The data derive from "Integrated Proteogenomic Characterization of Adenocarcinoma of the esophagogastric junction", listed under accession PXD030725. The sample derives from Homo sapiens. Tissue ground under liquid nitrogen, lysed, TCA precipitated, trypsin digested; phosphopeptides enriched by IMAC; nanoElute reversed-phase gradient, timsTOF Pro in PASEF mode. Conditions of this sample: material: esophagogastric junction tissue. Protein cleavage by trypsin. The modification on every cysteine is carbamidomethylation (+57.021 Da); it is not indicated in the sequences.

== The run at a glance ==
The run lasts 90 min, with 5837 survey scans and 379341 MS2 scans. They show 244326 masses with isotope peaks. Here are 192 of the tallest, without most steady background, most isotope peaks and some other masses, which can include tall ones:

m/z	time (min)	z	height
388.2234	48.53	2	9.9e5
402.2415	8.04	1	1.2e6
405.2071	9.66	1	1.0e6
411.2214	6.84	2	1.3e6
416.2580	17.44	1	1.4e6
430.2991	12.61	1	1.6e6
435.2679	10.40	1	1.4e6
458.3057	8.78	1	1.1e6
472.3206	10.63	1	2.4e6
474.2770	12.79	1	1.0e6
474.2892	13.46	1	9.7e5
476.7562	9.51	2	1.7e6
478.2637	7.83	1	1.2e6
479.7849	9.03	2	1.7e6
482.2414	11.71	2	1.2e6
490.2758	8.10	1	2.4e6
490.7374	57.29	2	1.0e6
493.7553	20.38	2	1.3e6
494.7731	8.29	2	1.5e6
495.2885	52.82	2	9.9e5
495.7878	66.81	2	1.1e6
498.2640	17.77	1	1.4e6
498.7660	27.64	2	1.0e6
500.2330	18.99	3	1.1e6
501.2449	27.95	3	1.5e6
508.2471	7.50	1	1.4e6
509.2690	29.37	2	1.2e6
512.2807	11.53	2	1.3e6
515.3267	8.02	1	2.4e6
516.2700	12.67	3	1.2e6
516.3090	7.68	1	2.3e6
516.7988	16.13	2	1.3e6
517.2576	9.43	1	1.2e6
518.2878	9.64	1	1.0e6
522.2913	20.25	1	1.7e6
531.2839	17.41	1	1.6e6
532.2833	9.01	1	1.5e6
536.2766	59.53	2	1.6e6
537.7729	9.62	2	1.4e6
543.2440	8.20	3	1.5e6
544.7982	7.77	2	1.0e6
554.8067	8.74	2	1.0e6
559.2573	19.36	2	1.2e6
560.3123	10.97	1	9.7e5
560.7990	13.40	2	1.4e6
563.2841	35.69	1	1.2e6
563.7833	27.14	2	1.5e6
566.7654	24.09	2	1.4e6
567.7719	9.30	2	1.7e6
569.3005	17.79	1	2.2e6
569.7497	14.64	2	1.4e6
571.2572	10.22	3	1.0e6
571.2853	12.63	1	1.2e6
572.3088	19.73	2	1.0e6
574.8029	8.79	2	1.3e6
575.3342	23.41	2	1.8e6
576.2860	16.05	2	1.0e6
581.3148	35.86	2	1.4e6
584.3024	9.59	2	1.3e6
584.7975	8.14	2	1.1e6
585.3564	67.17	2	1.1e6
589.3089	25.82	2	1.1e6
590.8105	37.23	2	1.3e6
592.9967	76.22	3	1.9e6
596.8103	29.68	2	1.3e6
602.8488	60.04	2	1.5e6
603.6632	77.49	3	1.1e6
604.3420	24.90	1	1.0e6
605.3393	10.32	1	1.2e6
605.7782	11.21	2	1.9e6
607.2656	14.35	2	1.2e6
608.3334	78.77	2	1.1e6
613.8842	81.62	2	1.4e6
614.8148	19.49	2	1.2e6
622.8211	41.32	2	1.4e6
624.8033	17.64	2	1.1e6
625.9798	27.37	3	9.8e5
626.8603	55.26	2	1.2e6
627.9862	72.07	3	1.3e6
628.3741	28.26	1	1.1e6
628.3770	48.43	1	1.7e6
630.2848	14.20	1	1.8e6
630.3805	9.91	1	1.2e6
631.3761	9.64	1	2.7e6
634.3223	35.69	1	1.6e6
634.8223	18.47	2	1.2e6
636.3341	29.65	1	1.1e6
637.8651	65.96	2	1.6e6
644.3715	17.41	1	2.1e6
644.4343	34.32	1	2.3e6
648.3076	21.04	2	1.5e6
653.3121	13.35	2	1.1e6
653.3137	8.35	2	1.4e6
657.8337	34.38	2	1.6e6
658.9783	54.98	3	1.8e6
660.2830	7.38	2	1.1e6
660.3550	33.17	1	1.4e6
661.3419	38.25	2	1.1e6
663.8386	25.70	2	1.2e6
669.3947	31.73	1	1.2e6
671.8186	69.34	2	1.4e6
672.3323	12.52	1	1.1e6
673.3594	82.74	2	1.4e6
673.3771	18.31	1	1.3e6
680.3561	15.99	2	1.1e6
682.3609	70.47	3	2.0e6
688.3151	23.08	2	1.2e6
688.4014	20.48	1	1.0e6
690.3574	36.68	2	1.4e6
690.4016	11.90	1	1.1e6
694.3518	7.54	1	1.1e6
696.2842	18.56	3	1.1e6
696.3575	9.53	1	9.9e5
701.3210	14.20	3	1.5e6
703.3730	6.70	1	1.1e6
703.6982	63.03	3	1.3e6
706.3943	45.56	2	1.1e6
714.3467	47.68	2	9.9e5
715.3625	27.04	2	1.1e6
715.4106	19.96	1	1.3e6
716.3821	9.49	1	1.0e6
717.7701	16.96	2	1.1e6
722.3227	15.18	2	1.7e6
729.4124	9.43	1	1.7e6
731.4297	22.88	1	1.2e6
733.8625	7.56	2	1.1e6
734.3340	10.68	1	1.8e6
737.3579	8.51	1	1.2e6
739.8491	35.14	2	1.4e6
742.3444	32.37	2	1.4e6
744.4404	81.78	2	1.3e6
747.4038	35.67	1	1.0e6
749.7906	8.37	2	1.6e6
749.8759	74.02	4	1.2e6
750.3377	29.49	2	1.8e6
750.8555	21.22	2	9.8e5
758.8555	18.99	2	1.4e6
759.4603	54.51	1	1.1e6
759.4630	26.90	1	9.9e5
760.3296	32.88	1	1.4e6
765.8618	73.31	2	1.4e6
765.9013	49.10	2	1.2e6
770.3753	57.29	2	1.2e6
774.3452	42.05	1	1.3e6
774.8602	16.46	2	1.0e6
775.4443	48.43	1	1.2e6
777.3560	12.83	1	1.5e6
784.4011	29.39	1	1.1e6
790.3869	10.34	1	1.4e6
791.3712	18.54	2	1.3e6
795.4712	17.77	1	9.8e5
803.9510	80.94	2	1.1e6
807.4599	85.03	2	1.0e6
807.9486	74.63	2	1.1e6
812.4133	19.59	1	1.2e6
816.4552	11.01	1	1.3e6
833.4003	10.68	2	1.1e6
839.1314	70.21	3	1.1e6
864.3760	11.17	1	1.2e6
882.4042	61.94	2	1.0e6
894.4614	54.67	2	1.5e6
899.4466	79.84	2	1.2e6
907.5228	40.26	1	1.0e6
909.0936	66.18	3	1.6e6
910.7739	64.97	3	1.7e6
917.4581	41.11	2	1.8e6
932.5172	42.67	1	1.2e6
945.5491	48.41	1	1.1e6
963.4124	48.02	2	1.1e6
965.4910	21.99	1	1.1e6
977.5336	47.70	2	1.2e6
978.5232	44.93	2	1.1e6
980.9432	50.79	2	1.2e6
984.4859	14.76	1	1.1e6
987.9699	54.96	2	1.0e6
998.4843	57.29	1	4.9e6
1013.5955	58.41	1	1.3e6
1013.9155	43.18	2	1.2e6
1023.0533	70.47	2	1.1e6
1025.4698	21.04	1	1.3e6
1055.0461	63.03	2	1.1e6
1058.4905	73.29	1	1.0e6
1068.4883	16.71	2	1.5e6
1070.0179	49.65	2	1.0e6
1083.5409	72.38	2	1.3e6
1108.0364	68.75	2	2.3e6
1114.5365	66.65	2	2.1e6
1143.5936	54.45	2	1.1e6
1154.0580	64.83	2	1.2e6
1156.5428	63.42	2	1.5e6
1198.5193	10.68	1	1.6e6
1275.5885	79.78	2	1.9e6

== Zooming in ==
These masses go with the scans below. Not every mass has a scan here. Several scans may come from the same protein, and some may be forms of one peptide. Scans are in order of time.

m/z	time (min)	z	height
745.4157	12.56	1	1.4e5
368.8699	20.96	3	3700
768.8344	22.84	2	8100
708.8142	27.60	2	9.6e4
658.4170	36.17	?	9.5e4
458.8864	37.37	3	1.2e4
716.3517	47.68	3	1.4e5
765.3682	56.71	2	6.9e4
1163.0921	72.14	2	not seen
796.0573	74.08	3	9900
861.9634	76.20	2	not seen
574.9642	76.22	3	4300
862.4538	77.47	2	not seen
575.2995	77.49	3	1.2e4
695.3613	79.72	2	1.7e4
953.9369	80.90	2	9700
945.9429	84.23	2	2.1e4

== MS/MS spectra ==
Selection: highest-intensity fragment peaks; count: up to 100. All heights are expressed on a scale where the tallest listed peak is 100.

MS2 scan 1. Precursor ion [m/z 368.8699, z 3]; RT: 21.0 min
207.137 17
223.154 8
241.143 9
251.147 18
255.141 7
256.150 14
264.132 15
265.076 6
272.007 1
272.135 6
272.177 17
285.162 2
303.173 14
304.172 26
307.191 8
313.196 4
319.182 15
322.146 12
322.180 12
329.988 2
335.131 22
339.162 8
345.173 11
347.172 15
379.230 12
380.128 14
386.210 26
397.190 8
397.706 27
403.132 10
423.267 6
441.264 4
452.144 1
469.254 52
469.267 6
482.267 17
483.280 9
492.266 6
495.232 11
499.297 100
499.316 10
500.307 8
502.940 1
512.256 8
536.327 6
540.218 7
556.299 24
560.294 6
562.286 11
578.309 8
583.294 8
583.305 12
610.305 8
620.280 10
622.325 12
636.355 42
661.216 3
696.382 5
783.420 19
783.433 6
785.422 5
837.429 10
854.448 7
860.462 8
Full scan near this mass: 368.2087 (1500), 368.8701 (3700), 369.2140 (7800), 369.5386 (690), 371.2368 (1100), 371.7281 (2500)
Peaks accounted for:
272.177,y2+
386.210,y3+
499.297,y4+
636.355,y5+
783.420,y6+
854.448,y7+
251.147,b2+
322.180,b3+
469.254,b4+
255.141,y2-NH3+
482.267,y4-NH3+
837.429,y7-NH3+
304.172,b3-H2O+
223.154,a2+
512.256,int. FHLN
Ranking:
- HIAFHLNPR | very high, 99%
Source protein: Galectin-9 (LGALS9, O00182)

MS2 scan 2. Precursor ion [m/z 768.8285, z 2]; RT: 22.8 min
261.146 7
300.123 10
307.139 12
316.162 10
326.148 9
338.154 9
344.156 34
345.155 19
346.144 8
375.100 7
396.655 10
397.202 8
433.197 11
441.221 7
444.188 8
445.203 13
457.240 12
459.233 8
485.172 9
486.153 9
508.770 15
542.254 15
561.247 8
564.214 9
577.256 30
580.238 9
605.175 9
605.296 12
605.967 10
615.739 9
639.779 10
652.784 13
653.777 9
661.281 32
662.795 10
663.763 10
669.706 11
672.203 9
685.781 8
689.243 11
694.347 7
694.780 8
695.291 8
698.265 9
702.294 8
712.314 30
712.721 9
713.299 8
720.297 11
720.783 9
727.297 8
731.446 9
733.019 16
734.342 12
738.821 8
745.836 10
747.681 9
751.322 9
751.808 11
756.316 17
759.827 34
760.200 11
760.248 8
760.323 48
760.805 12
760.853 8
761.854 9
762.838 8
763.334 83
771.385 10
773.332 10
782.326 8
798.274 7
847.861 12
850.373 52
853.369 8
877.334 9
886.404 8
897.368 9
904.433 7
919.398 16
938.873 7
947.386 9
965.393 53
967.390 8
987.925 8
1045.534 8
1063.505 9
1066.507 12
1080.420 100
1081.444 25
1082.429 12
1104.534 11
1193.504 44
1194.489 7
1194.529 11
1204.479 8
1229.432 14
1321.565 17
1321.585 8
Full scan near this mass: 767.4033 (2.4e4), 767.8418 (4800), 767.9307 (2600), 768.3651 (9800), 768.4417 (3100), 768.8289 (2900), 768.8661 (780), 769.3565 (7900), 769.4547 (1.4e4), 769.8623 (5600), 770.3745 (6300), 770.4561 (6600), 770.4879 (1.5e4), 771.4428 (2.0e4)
Peaks accounted for:
577.256,y5+
763.334,y6+
850.373,y7+
965.393,y8+
1080.420,y9+
1193.504,y10+
1321.565,y11+
661.281,y11++
344.156,b3+
457.240,b4+
947.386,y8-H2O+
326.148,b3-H2O+
756.316,b7-H2O+
316.162,a3+
759.827,precursor-H2O++
760.323,precursor-NH3++
Ranking:
- NTQIDN[Deamidated]SWGSEER | very high, 99%
Source protein: Galectin-9 (LGALS9, O00182)

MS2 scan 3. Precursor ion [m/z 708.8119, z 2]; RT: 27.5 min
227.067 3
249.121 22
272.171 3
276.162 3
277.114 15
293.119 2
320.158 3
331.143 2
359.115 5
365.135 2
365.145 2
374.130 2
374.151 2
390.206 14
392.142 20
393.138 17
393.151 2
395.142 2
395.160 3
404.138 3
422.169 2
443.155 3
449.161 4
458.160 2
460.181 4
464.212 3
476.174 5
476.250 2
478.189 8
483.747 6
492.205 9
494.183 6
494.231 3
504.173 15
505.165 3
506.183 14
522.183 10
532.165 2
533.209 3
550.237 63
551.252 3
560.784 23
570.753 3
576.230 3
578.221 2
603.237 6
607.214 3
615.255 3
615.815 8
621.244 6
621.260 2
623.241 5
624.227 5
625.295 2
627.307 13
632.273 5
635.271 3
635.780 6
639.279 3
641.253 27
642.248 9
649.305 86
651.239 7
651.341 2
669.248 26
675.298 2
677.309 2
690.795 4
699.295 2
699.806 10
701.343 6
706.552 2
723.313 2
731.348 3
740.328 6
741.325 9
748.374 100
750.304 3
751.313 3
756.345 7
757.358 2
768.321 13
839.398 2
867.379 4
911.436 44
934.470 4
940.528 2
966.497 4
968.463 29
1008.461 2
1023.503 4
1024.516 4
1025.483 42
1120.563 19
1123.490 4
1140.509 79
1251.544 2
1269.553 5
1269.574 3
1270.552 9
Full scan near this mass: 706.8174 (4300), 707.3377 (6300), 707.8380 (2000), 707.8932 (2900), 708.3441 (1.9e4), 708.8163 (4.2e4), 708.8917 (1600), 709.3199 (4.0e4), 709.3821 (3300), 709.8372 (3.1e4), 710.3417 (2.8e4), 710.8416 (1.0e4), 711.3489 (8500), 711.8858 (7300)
Peaks accounted for:
276.162,y2+
390.206,y3+
550.237,y4+
649.305,y5+
748.374,y6+
911.436,y7+
968.463,y8+
1025.483,y9+
1140.509,y10+
570.753,y10++
1269.553,y11+
635.271,y11++
277.114,b2+
392.142,b3+
449.161,b4+
506.183,b5+
669.248,b6+
768.321,b7+
867.379,b8+
533.209,y4-NH3+
632.273,y5-NH3+
731.348,y6-NH3+
1008.461,y9-NH3+
1123.490,y10-NH3+
1251.544,y11-H2O+
374.130,b3-H2O+
651.239,b6-H2O+
750.304,b7-H2O+
249.121,a2+
478.189,a5+
641.253,a6+
699.806,precursor-H2O++
320.158,int. GYV
359.115,int. EDGG
393.138,int. DGGY
Ranking:
- FEDGGYVVCNTR | very high, 99%
Source protein: Galectin-9 (LGALS9, O00182) (or a close relative)

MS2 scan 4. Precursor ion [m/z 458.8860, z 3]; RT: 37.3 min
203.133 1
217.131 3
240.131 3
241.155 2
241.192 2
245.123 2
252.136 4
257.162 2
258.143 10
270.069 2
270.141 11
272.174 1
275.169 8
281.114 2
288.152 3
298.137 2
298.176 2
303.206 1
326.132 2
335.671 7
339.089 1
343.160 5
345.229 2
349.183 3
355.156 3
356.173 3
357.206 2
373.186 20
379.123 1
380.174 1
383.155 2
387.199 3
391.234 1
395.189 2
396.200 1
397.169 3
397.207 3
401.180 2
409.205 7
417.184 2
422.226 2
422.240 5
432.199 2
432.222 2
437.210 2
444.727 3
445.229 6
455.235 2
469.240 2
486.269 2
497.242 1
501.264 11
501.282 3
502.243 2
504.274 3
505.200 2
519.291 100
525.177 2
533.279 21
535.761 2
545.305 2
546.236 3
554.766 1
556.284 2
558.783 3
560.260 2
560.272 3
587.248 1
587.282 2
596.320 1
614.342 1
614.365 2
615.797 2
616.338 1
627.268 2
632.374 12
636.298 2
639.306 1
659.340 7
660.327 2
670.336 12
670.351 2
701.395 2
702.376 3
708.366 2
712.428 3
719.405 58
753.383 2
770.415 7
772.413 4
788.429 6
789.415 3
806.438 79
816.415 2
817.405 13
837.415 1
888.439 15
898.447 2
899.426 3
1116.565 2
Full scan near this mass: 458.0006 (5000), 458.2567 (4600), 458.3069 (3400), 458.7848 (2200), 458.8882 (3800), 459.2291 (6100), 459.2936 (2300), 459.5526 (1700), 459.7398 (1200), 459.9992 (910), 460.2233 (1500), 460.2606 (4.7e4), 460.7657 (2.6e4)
Peaks accounted for:
272.174,y2+
533.279,y4+
670.336,y5+
335.671,y5++
817.405,y6+
409.205,y6++
888.439,y7+
444.727,y7++
501.264,y8++
1116.565,y9+
558.783,y9++
615.797,y10++
Ranking:
- SGNDIAFHFNPR | very high, 99%
Source protein: Galectin-9 (LGALS9, O00182) (or a close relative)

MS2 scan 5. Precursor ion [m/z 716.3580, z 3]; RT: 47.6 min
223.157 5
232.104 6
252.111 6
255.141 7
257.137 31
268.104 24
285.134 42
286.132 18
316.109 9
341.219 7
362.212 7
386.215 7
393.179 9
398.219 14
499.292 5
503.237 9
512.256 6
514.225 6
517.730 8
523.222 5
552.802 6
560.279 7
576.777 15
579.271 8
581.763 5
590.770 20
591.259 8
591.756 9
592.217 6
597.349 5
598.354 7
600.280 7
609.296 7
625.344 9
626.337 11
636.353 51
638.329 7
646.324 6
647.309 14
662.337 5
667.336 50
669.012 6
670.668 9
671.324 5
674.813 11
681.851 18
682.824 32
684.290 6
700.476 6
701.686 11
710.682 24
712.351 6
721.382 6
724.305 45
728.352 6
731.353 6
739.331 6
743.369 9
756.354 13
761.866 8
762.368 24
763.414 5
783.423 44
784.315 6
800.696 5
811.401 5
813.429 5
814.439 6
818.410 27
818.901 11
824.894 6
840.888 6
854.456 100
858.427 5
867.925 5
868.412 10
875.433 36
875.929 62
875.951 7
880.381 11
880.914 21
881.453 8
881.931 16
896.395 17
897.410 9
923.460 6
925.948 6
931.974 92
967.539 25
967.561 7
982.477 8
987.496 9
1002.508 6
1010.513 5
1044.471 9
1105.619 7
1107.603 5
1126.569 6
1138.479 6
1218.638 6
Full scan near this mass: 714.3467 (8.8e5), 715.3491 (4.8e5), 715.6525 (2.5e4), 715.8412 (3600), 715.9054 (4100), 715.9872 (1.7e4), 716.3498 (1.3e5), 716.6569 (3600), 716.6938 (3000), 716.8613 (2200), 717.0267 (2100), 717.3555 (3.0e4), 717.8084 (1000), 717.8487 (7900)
Relative to scan 1, the neutral mass is about 1042.46 Da heavier. Recurring here: that scan's y3+, y4+, y5+, y6+ and y7+.
Peaks accounted for:
386.215,y3+
499.292,y4+
636.353,y5+
783.423,y6+
854.456,y7+
967.539,y8+
552.802,y9++
1218.638,y10+
638.329,y11++
681.851,y12++
761.866,y13++
818.410,y14++
875.433,y15++
931.974,y16++
667.336,y17+++
285.134,b2+
398.219,b3+
512.256,b4+
625.344,b5+
590.770,b10++
647.309,b11++
682.824,b12++
756.354,b13++
824.894,b14++
255.141,y2-NH3+
923.460,y16-NH3++
581.763,b10-H2O++
257.137,a2+
597.349,a5+
710.682,precursor-NH3+++
341.219,int. INL
875.929,y15++ isotope
Ranking:
- FHINLCSGNHIAFHLNPR | very high, 99%
Source protein: Galectin-9 (LGALS9, O00182)

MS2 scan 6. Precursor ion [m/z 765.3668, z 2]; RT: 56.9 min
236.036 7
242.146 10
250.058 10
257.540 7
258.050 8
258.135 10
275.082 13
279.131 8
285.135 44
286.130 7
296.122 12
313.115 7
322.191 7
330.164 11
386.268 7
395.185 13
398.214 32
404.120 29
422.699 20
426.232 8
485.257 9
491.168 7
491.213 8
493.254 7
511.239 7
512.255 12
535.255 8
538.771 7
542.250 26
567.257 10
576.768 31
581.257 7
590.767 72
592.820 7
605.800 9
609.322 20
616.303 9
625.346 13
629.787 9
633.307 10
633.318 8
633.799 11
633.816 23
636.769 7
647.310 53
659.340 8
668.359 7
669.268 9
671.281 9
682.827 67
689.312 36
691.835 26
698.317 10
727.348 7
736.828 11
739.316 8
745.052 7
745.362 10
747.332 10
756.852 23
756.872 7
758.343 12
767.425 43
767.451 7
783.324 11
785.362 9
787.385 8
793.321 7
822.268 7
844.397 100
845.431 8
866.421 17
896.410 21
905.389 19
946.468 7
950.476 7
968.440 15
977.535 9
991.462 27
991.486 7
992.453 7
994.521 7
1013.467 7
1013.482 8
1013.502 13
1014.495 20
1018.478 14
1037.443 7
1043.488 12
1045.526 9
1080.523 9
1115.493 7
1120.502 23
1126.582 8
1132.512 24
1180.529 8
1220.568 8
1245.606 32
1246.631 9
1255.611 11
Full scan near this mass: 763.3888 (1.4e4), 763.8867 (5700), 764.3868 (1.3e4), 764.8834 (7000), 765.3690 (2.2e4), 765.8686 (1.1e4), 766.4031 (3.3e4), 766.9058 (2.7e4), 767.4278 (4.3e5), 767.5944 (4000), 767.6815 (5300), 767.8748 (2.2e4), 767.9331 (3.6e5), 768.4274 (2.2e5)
Relative to scan 5, this peptide measures about 617.33 Da lighter. Recurring here: that scan's b2+, b3+, b4+, b5+, b10++, b11++ and b12++.
Peaks accounted for:
745.362,y7+
905.389,y8+
1018.478,y9+
1132.512,y10+
1245.606,y11+
691.835,y12++
285.135,b2+
398.214,b3+
512.255,b4+
625.346,b5+
785.362,b6+
1180.529,b10+
590.767,b10++
647.310,b11++
682.827,b12++
727.348,y7-H2O+
1115.493,y10-NH3+
756.852,precursor-NH3++
Ranking:
- FHINLCSGNHIAF | very high, 99%
Source protein: Galectin-9 (LGALS9, O00182)

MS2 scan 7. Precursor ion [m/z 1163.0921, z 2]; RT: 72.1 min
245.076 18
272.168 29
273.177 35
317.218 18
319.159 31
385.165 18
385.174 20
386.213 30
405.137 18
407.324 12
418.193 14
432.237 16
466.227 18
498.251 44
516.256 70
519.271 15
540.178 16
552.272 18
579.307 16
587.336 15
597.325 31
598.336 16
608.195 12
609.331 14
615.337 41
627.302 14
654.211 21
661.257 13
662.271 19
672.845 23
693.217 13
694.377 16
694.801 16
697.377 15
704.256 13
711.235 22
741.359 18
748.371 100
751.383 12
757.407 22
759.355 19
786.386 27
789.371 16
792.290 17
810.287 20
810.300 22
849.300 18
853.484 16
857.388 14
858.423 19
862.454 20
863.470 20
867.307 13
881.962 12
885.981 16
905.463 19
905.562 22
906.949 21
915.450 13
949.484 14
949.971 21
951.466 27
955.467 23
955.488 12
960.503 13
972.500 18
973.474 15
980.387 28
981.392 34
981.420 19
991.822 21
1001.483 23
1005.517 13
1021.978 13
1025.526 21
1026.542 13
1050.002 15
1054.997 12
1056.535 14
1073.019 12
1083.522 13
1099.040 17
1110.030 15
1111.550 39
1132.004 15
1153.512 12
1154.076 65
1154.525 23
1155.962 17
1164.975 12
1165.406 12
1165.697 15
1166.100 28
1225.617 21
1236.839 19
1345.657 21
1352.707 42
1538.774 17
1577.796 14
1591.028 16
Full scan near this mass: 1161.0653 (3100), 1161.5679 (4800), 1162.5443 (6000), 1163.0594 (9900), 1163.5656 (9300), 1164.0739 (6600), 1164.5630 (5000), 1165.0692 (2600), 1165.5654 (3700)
Peaks accounted for:
272.168,y2+
386.213,y3+
748.371,y6+
1111.550,y9+
1352.707,y11+
1538.774,y13+
905.463,y16++
1005.517,y18++
615.337,b6+
973.474,b10+
1577.796,b15+
498.251,b5-H2O+
597.325,b6-H2O+
857.388,b9-NH3+
955.467,b10-H2O+
1083.522,b11-H2O+
587.336,a6+
1154.076,precursor-H2O++
Ranking:
- VDTISVN[Deamidated]GSVQLSYISFQNPR | very low, 35%
- VDTISVNGSVQLSYISFQNPR picked at isotope +1 | very low, 20%
The 1 Da shift has two readings: isotope or deamidation.
Source protein: Galectin-9 (LGALS9, O00182) (or a close relative), if the peptide is right

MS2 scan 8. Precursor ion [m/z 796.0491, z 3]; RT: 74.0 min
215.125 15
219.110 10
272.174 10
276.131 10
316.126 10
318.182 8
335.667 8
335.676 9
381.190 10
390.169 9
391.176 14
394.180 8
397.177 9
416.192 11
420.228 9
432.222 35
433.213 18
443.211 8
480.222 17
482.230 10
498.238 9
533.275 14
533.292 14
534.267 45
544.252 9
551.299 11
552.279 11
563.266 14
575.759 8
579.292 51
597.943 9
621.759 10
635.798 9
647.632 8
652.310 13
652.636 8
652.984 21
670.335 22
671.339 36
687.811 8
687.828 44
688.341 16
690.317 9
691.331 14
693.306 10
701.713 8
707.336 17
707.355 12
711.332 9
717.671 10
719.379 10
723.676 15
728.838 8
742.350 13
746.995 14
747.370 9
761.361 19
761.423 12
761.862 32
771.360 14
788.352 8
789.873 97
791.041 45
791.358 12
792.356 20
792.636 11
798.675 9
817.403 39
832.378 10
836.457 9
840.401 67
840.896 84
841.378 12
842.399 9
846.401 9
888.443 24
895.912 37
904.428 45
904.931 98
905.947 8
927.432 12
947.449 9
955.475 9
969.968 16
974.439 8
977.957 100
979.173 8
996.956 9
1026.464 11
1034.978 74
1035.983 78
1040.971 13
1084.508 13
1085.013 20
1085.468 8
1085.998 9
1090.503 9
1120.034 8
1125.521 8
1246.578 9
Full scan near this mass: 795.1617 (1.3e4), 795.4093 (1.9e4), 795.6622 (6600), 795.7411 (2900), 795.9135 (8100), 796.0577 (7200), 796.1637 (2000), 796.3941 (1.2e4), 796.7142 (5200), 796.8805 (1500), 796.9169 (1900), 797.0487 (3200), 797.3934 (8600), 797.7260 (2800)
Against scan 4, the neutral mass is about 1011.49 Da heavier. Recurring here: scan 4's y2+, y4+, y5+, y5++, y6+ and y7+.
Peaks accounted for:
272.174,y2+
533.275,y4+
670.335,y5+
335.676,y5++
817.403,y6+
888.443,y7+
687.828,y12++
761.361,y13++
789.873,y14++
840.401,y15++
904.428,y16++
977.957,y17++
1034.978,y18++
1084.508,y19++
1120.034,y20++
219.110,b2+
318.182,b3+
432.222,b4+
579.292,b5+
707.355,b6+
927.432,b17++
635.798,y11-NH3++
895.912,y16-NH3++
1026.464,y18-NH3++
690.317,b6-NH3+
791.358,b7-NH3+
551.299,a5+
276.131,int. FQ
761.862,y13++ isotope
840.896,y15++ isotope
1085.013,y19++ isotope
Ranking:
- FAVNFQTGFSGNDIAFHFNPR | very high, 99%
Source protein: Galectin-9 (LGALS9, O00182)

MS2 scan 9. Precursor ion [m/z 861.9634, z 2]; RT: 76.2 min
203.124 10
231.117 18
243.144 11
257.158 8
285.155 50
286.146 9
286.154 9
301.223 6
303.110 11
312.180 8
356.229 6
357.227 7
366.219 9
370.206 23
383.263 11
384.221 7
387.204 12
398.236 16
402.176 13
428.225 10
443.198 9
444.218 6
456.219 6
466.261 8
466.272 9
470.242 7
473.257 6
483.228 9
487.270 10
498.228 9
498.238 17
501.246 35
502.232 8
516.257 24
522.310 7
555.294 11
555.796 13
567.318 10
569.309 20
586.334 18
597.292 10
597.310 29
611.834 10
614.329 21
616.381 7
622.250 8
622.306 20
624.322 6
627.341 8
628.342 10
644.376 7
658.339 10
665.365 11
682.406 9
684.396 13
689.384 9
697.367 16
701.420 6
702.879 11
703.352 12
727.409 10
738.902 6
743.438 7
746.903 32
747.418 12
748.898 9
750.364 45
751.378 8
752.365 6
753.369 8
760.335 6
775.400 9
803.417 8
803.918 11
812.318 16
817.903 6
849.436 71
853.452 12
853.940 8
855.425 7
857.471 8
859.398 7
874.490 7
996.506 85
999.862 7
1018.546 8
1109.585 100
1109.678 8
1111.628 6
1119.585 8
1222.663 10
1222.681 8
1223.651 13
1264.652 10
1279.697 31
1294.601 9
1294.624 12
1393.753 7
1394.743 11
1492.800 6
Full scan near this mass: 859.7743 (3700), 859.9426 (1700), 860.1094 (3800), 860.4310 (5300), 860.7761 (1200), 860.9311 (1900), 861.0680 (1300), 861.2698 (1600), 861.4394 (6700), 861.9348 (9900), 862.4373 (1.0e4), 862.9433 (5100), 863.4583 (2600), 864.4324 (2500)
Peaks accounted for:
312.180,y2+
622.306,y4+
750.364,y5+
849.436,y6+
996.506,y7+
1109.585,y8+
555.294,y8++
1222.681,y9+
611.834,y9++
1279.697,y10+
1393.753,y11+
697.367,y11++
1492.800,y12+
746.903,y12++
231.117,b2+
501.246,b5+
614.329,b6+
727.409,b7+
874.490,b8+
1264.652,b11+
803.918,y13-NH3++
597.310,b6-NH3+
857.471,b8-NH3+
1394.743,b12-NH3+
203.124,a2+
586.334,a6+
853.452,precursor-NH3++
285.155,int. NGI
384.221,int. VNGI
398.236,int. NGIL
402.176,int. MVNG
555.796,y8++ isotope
Ranking:
- VMVNGILFVQYFHR | very high, 99%
Source protein: Galectin-9 (LGALS9, O00182)

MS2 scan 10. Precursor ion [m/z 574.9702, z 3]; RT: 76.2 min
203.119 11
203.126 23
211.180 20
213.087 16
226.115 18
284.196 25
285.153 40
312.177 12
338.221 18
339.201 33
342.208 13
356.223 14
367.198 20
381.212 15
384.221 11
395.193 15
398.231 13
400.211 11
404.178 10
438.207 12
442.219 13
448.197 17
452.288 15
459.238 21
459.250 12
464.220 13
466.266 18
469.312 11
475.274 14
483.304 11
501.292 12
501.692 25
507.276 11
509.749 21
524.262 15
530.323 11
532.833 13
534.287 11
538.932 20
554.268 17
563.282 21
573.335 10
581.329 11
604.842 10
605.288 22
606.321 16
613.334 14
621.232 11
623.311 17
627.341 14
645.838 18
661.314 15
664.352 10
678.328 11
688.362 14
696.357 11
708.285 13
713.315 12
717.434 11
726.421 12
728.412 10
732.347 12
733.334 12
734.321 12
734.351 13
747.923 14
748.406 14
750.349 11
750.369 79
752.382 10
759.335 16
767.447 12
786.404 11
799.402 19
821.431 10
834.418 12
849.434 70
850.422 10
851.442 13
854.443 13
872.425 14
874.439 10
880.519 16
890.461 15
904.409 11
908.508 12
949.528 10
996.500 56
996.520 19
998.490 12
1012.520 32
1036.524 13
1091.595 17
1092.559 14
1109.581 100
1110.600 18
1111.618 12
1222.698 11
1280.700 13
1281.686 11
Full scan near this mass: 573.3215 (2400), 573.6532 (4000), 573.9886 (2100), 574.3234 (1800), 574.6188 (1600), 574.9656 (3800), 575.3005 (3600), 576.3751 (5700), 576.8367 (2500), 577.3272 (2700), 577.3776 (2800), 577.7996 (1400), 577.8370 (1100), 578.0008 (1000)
The same neutral mass as scan 9, at another charge and at about the same time. The peaks in common include that scan's y2+, y5+, y6+, y7+, y8+ and y9+.
Peaks accounted for:
312.177,y2+
459.250,y3+
750.369,y5+
849.434,y6+
996.500,y7+
1109.581,y8+
1222.698,y9+
442.219,y3-NH3+
605.288,y4-NH3+
733.334,y5-NH3+
1092.559,y8-NH3+
203.119,a2+
284.196,int. GIL
285.153,int. NGI
384.221,int. VNGI
448.197,int. YFH
Ranking:
- VMVNGILFVQYFHR | very high, 99%
Source protein: Galectin-9 (LGALS9, O00182)

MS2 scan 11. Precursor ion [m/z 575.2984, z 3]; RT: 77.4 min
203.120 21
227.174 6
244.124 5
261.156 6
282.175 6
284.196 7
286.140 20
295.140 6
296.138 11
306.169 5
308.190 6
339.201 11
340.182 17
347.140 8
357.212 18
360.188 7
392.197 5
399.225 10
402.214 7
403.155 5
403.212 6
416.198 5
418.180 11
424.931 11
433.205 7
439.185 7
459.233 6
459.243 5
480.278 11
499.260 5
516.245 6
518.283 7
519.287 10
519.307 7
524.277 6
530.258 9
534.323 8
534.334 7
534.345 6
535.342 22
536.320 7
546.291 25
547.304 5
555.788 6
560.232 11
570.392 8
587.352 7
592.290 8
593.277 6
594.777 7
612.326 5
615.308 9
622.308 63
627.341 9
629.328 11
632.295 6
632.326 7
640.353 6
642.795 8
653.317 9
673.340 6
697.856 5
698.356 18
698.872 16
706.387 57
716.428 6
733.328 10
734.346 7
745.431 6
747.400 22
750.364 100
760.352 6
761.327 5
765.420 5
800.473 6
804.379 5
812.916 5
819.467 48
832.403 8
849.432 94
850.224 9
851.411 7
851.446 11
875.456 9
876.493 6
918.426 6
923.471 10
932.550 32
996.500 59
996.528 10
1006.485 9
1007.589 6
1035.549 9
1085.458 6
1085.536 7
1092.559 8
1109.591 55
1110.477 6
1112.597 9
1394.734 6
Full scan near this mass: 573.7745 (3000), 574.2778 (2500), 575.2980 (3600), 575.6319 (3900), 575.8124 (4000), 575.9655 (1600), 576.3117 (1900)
Compared with scan 9, this peptide measures about 0.96 Da heavier. Shared peaks include that scan's y4+, y5+, y6+, y7+ and y8+. Shifted by that mass, divided by the ion's charge: scan 9's b8+ to 875.456, y11+ to 1394.734, y11++ to 697.856, y12++ to 747.400.
Peaks accounted for:
459.243,y3+
622.308,y4+
750.364,y5+
849.432,y6+
996.500,y7+
1109.591,y8+
640.353,y10++
1394.734,y11+
697.856,y11++
747.400,y12++
812.916,y13++
615.308,b6+
875.456,b8+
733.328,y5-NH3+
832.403,y6-NH3+
1092.559,y8-NH3+
203.120,a2+
284.196,int. GIL
286.140,int. N[Deamidated]GI
399.225,int. N[Deamidated]GIL
Ranking:
- VMVN[Deamidated]GILFVQYFHR | very high, 98%
Source protein: Galectin-9 (LGALS9, O00182)

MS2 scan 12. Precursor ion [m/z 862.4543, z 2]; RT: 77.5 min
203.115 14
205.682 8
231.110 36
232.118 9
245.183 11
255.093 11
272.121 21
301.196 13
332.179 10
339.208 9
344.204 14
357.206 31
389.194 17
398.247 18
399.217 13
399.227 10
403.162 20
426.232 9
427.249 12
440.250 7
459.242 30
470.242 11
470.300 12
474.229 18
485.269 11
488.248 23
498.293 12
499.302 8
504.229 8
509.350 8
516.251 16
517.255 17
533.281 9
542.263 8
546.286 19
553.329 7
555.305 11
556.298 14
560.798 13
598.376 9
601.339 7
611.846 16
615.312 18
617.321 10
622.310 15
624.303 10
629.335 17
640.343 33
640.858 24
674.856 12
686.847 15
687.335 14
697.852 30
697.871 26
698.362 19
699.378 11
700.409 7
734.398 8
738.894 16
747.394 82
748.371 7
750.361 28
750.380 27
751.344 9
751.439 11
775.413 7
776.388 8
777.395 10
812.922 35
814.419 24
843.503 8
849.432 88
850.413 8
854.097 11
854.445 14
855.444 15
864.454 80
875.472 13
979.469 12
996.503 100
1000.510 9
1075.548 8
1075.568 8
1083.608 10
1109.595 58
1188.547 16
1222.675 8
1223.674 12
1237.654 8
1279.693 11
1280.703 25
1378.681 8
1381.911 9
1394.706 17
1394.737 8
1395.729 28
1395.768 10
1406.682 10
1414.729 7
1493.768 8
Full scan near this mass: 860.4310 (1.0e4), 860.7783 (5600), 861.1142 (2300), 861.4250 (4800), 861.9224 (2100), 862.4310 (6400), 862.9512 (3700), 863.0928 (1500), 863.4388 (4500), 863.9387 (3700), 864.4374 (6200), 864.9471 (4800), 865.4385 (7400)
Same neutral mass as scan 11, at another charge and at about the same time. Recurring here: scan 11's y6+, y7+, y8+, y10++, y11+, y11++, y12++ and y13++.
Peaks accounted for:
459.242,y3+
622.310,y4+
750.361,y5+
849.432,y6+
996.503,y7+
1109.595,y8+
555.305,y8++
1222.675,y9+
611.846,y9++
1279.693,y10+
640.343,y10++
1394.737,y11+
697.871,y11++
1493.768,y12+
747.394,y12++
812.922,y13++
615.312,b6+
875.472,b8+
979.469,y7-NH3+
738.894,y12-NH3++
1394.706,b12-H2O+
1395.729,b12-NH3+
399.227,int. N[Deamidated]GIL
403.162,int. MVN[Deamidated]G
Ranking:
- VMVN[Deamidated]GILFVQYFHR | very high, 99%
Source protein: Galectin-9 (LGALS9, O00182)

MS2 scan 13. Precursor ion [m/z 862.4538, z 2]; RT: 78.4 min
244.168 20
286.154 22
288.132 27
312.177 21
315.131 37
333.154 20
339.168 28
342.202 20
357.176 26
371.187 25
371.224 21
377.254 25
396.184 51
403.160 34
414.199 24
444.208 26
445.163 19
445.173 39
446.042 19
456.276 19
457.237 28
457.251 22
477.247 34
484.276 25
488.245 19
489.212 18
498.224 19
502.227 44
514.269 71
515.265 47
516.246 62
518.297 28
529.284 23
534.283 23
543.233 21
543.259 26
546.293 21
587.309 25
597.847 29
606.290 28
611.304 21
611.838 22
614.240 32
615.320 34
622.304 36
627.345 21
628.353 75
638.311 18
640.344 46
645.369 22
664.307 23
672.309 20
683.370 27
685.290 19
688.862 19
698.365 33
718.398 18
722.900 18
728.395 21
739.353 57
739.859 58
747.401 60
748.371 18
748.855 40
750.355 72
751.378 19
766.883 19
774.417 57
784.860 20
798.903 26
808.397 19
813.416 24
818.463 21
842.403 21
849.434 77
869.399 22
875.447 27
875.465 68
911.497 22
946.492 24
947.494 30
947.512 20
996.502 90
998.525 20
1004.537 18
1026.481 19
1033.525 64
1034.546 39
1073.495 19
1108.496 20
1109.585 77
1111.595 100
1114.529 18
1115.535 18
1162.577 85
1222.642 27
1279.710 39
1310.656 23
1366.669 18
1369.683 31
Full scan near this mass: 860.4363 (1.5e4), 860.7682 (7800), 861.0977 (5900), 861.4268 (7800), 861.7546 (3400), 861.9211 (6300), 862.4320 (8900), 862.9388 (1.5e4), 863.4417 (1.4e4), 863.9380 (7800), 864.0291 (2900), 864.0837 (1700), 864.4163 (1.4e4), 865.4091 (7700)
The same precursor as scan 12. The peaks in common include that scan's y5+, y6+, y7+, y8+, y9++, y10+, y10++ and y12++.
Peaks accounted for:
312.177,y2+
622.304,y4+
750.355,y5+
849.434,y6+
996.502,y7+
1109.585,y8+
611.838,y9++
1279.710,y10+
640.344,y10++
747.401,y12++
502.227,b5+
615.320,b6+
728.395,b7+
875.465,b8+
766.883,b13-NH3++
Ranking:
- VMVN[Deamidated]GILFVQYFHR | very high, 98%
Source protein: Galectin-9 (LGALS9, O00182)

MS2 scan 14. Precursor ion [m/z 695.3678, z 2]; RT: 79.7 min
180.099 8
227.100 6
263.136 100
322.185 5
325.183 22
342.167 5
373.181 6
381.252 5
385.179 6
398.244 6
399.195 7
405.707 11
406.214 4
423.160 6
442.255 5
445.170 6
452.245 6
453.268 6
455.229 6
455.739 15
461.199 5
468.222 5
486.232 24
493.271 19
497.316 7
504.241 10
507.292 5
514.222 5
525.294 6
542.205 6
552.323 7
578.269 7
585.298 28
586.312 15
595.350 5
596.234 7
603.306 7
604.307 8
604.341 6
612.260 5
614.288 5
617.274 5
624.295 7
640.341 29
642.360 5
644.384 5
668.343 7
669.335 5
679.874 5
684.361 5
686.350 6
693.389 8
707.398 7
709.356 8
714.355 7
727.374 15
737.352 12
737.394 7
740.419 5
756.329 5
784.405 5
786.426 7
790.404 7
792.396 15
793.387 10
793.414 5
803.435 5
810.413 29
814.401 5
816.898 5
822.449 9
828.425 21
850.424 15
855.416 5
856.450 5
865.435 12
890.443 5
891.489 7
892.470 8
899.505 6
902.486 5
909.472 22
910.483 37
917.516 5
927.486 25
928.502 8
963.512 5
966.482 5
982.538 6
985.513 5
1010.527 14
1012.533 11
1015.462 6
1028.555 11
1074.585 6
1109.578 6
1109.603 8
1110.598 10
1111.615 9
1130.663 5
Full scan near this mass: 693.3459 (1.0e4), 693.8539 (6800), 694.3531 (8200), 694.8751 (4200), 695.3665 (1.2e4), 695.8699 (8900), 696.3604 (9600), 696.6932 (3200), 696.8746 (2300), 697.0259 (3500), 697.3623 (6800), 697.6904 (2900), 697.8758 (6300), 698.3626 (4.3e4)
Peaks accounted for:
263.136,y2+
865.435,y8+
525.294,b5+
693.389,b7+
927.486,b9+
507.292,b5-H2O+
604.341,b6-H2O+
822.449,b8-H2O+
909.472,b9-H2O+
1010.527,b10-H2O+
1109.603,b11-H2O+
686.350,precursor-H2O++
325.183,int. PVQ
493.271,int. PVQPA
504.241,int. PAFST
603.306,int. PAFSTV
640.341,int. PVQPAF
1110.598,b11-H2O+ isotope
Ranking:
- TVPVQPAFSTVPF | moderate, 80%
Source protein: Galectin-9 (LGALS9, O00182) (or a close relative), if the peptide is right

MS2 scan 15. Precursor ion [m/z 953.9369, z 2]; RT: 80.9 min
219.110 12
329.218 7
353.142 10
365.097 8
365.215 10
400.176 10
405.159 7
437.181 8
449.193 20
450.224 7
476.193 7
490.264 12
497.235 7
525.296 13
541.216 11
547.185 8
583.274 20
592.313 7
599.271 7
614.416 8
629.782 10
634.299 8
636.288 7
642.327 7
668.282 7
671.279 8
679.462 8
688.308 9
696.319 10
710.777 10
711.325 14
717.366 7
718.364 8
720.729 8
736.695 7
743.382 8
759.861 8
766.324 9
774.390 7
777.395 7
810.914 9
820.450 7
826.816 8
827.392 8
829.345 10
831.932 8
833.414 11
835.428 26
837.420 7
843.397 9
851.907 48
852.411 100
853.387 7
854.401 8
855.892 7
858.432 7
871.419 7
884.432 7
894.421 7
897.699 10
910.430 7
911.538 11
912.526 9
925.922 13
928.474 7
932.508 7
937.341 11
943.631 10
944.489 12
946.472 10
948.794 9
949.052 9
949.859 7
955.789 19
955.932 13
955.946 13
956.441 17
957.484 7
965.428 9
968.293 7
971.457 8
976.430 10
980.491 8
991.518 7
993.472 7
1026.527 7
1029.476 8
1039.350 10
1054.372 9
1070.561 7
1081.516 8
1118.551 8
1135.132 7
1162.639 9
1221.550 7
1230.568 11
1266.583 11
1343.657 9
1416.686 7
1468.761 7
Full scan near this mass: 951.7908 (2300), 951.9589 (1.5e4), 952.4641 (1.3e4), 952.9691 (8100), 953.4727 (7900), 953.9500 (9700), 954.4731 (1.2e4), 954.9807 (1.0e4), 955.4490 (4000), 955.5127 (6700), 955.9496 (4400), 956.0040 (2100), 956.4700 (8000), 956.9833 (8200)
Peaks accounted for:
583.274,y5+
711.325,y6+
1070.561,y9+
1230.568,y10+
1343.657,y11+
851.907,y14++
449.193,b4+
843.397,y14-NH3++
Ranking:
- GM[Oxidation]PFDLCFLVQSSDFK | high, 90%
Source protein: Galectin-9 (LGALS9, O00182) (or a close relative)

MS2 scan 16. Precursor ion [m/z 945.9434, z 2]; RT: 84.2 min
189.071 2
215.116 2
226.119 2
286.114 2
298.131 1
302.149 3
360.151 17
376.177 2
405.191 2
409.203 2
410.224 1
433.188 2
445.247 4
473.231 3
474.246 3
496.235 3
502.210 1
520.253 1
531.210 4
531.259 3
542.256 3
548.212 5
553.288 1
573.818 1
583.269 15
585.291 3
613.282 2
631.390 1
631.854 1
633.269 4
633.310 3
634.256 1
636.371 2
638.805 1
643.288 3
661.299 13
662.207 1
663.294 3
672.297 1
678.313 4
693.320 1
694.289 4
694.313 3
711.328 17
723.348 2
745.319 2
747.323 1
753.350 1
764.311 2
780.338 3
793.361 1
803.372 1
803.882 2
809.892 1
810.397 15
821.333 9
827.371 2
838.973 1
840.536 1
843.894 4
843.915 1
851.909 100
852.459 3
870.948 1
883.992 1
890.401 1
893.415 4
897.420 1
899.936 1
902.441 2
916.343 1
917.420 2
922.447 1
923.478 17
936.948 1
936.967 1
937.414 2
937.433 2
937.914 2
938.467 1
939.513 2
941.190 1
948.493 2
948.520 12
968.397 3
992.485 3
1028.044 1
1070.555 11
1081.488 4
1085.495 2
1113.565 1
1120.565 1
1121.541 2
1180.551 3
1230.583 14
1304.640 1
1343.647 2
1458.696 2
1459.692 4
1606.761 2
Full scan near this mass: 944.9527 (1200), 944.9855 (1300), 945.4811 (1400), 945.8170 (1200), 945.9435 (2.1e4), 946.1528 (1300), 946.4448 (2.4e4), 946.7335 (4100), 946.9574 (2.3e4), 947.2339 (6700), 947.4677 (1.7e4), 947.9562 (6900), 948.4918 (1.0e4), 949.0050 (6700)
Relative to scan 15, this peptide measures about 15.99 Da lighter. The peaks in common include that scan's y5+, y6+, y9+, y10+, y11+ and y14++.
Peaks accounted for:
409.203,y3+
496.235,y4+
583.269,y5+
711.328,y6+
810.397,y7+
923.478,y8+
1070.555,y9+
1230.583,y10+
1343.647,y11+
1458.696,y12+
803.372,y13++
851.909,y14++
917.420,y15++
189.071,b2+
433.188,b4+
548.212,b5+
661.299,b6+
821.333,b7+
968.397,b8+
1081.488,b9+
1180.551,b10+
693.320,y6-H2O+
694.313,y6-NH3+
793.361,y7-NH3+
643.288,b6-H2O+
405.191,a4+
936.948,precursor-H2O++
937.433,precursor-NH3++
360.151,int. PFD
520.253,int. CFLV
633.269,int. PFDLC
780.338,int. PFDLCF
Ranking:
- GMPFDLCFLVQSSDFK | very high, 99%
Source protein: Galectin-9 (LGALS9, O00182) (or a close relative)

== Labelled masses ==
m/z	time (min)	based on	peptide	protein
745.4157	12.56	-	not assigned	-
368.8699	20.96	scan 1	HIAFHLNPR	LGALS9
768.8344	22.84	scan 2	NTQIDN[Deamidated]SWGSEER	LGALS9
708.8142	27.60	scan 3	FEDGGYVVCNTR	LGALS9 (or a close relative)
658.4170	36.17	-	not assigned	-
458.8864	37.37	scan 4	SGNDIAFHFNPR	LGALS9 (or a close relative)
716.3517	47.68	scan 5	FHINLCSGNHIAFHLNPR	LGALS9
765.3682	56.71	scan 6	FHINLCSGNHIAF	LGALS9
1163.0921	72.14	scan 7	VDTISVN[Deamidated]GSVQLSYISFQNPR (only a guess)	LGALS9 (or a close relative), if the peptide is right
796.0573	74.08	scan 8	FAVNFQTGFSGNDIAFHFNPR	LGALS9
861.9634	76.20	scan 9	VMVNGILFVQYFHR	LGALS9
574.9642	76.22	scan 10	VMVNGILFVQYFHR	LGALS9
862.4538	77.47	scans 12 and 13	VMVN[Deamidated]GILFVQYFHR	LGALS9
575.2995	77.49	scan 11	VMVN[Deamidated]GILFVQYFHR	LGALS9
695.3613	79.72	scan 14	TVPVQPAFSTVPF (uncertain)	LGALS9 (or a close relative), if the peptide is right
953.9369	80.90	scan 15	GM[Oxidation]PFDLCFLVQSSDFK	LGALS9 (or a close relative)
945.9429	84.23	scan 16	GMPFDLCFLVQSSDFK	LGALS9 (or a close relative)

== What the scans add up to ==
- Scans 1, 2, 3, 4, 5, 6, 8, 9, 10, 11, 12, 13, 15 and 16: 9 peptides of Galectin-9 (LGALS9, O00182). These scans cover residues 45-77, 96-125, 254-271 and 280-292 of its 355 residues. 3 of the peptides could also come from a close relative. Scans 7 and 14 may belong here too.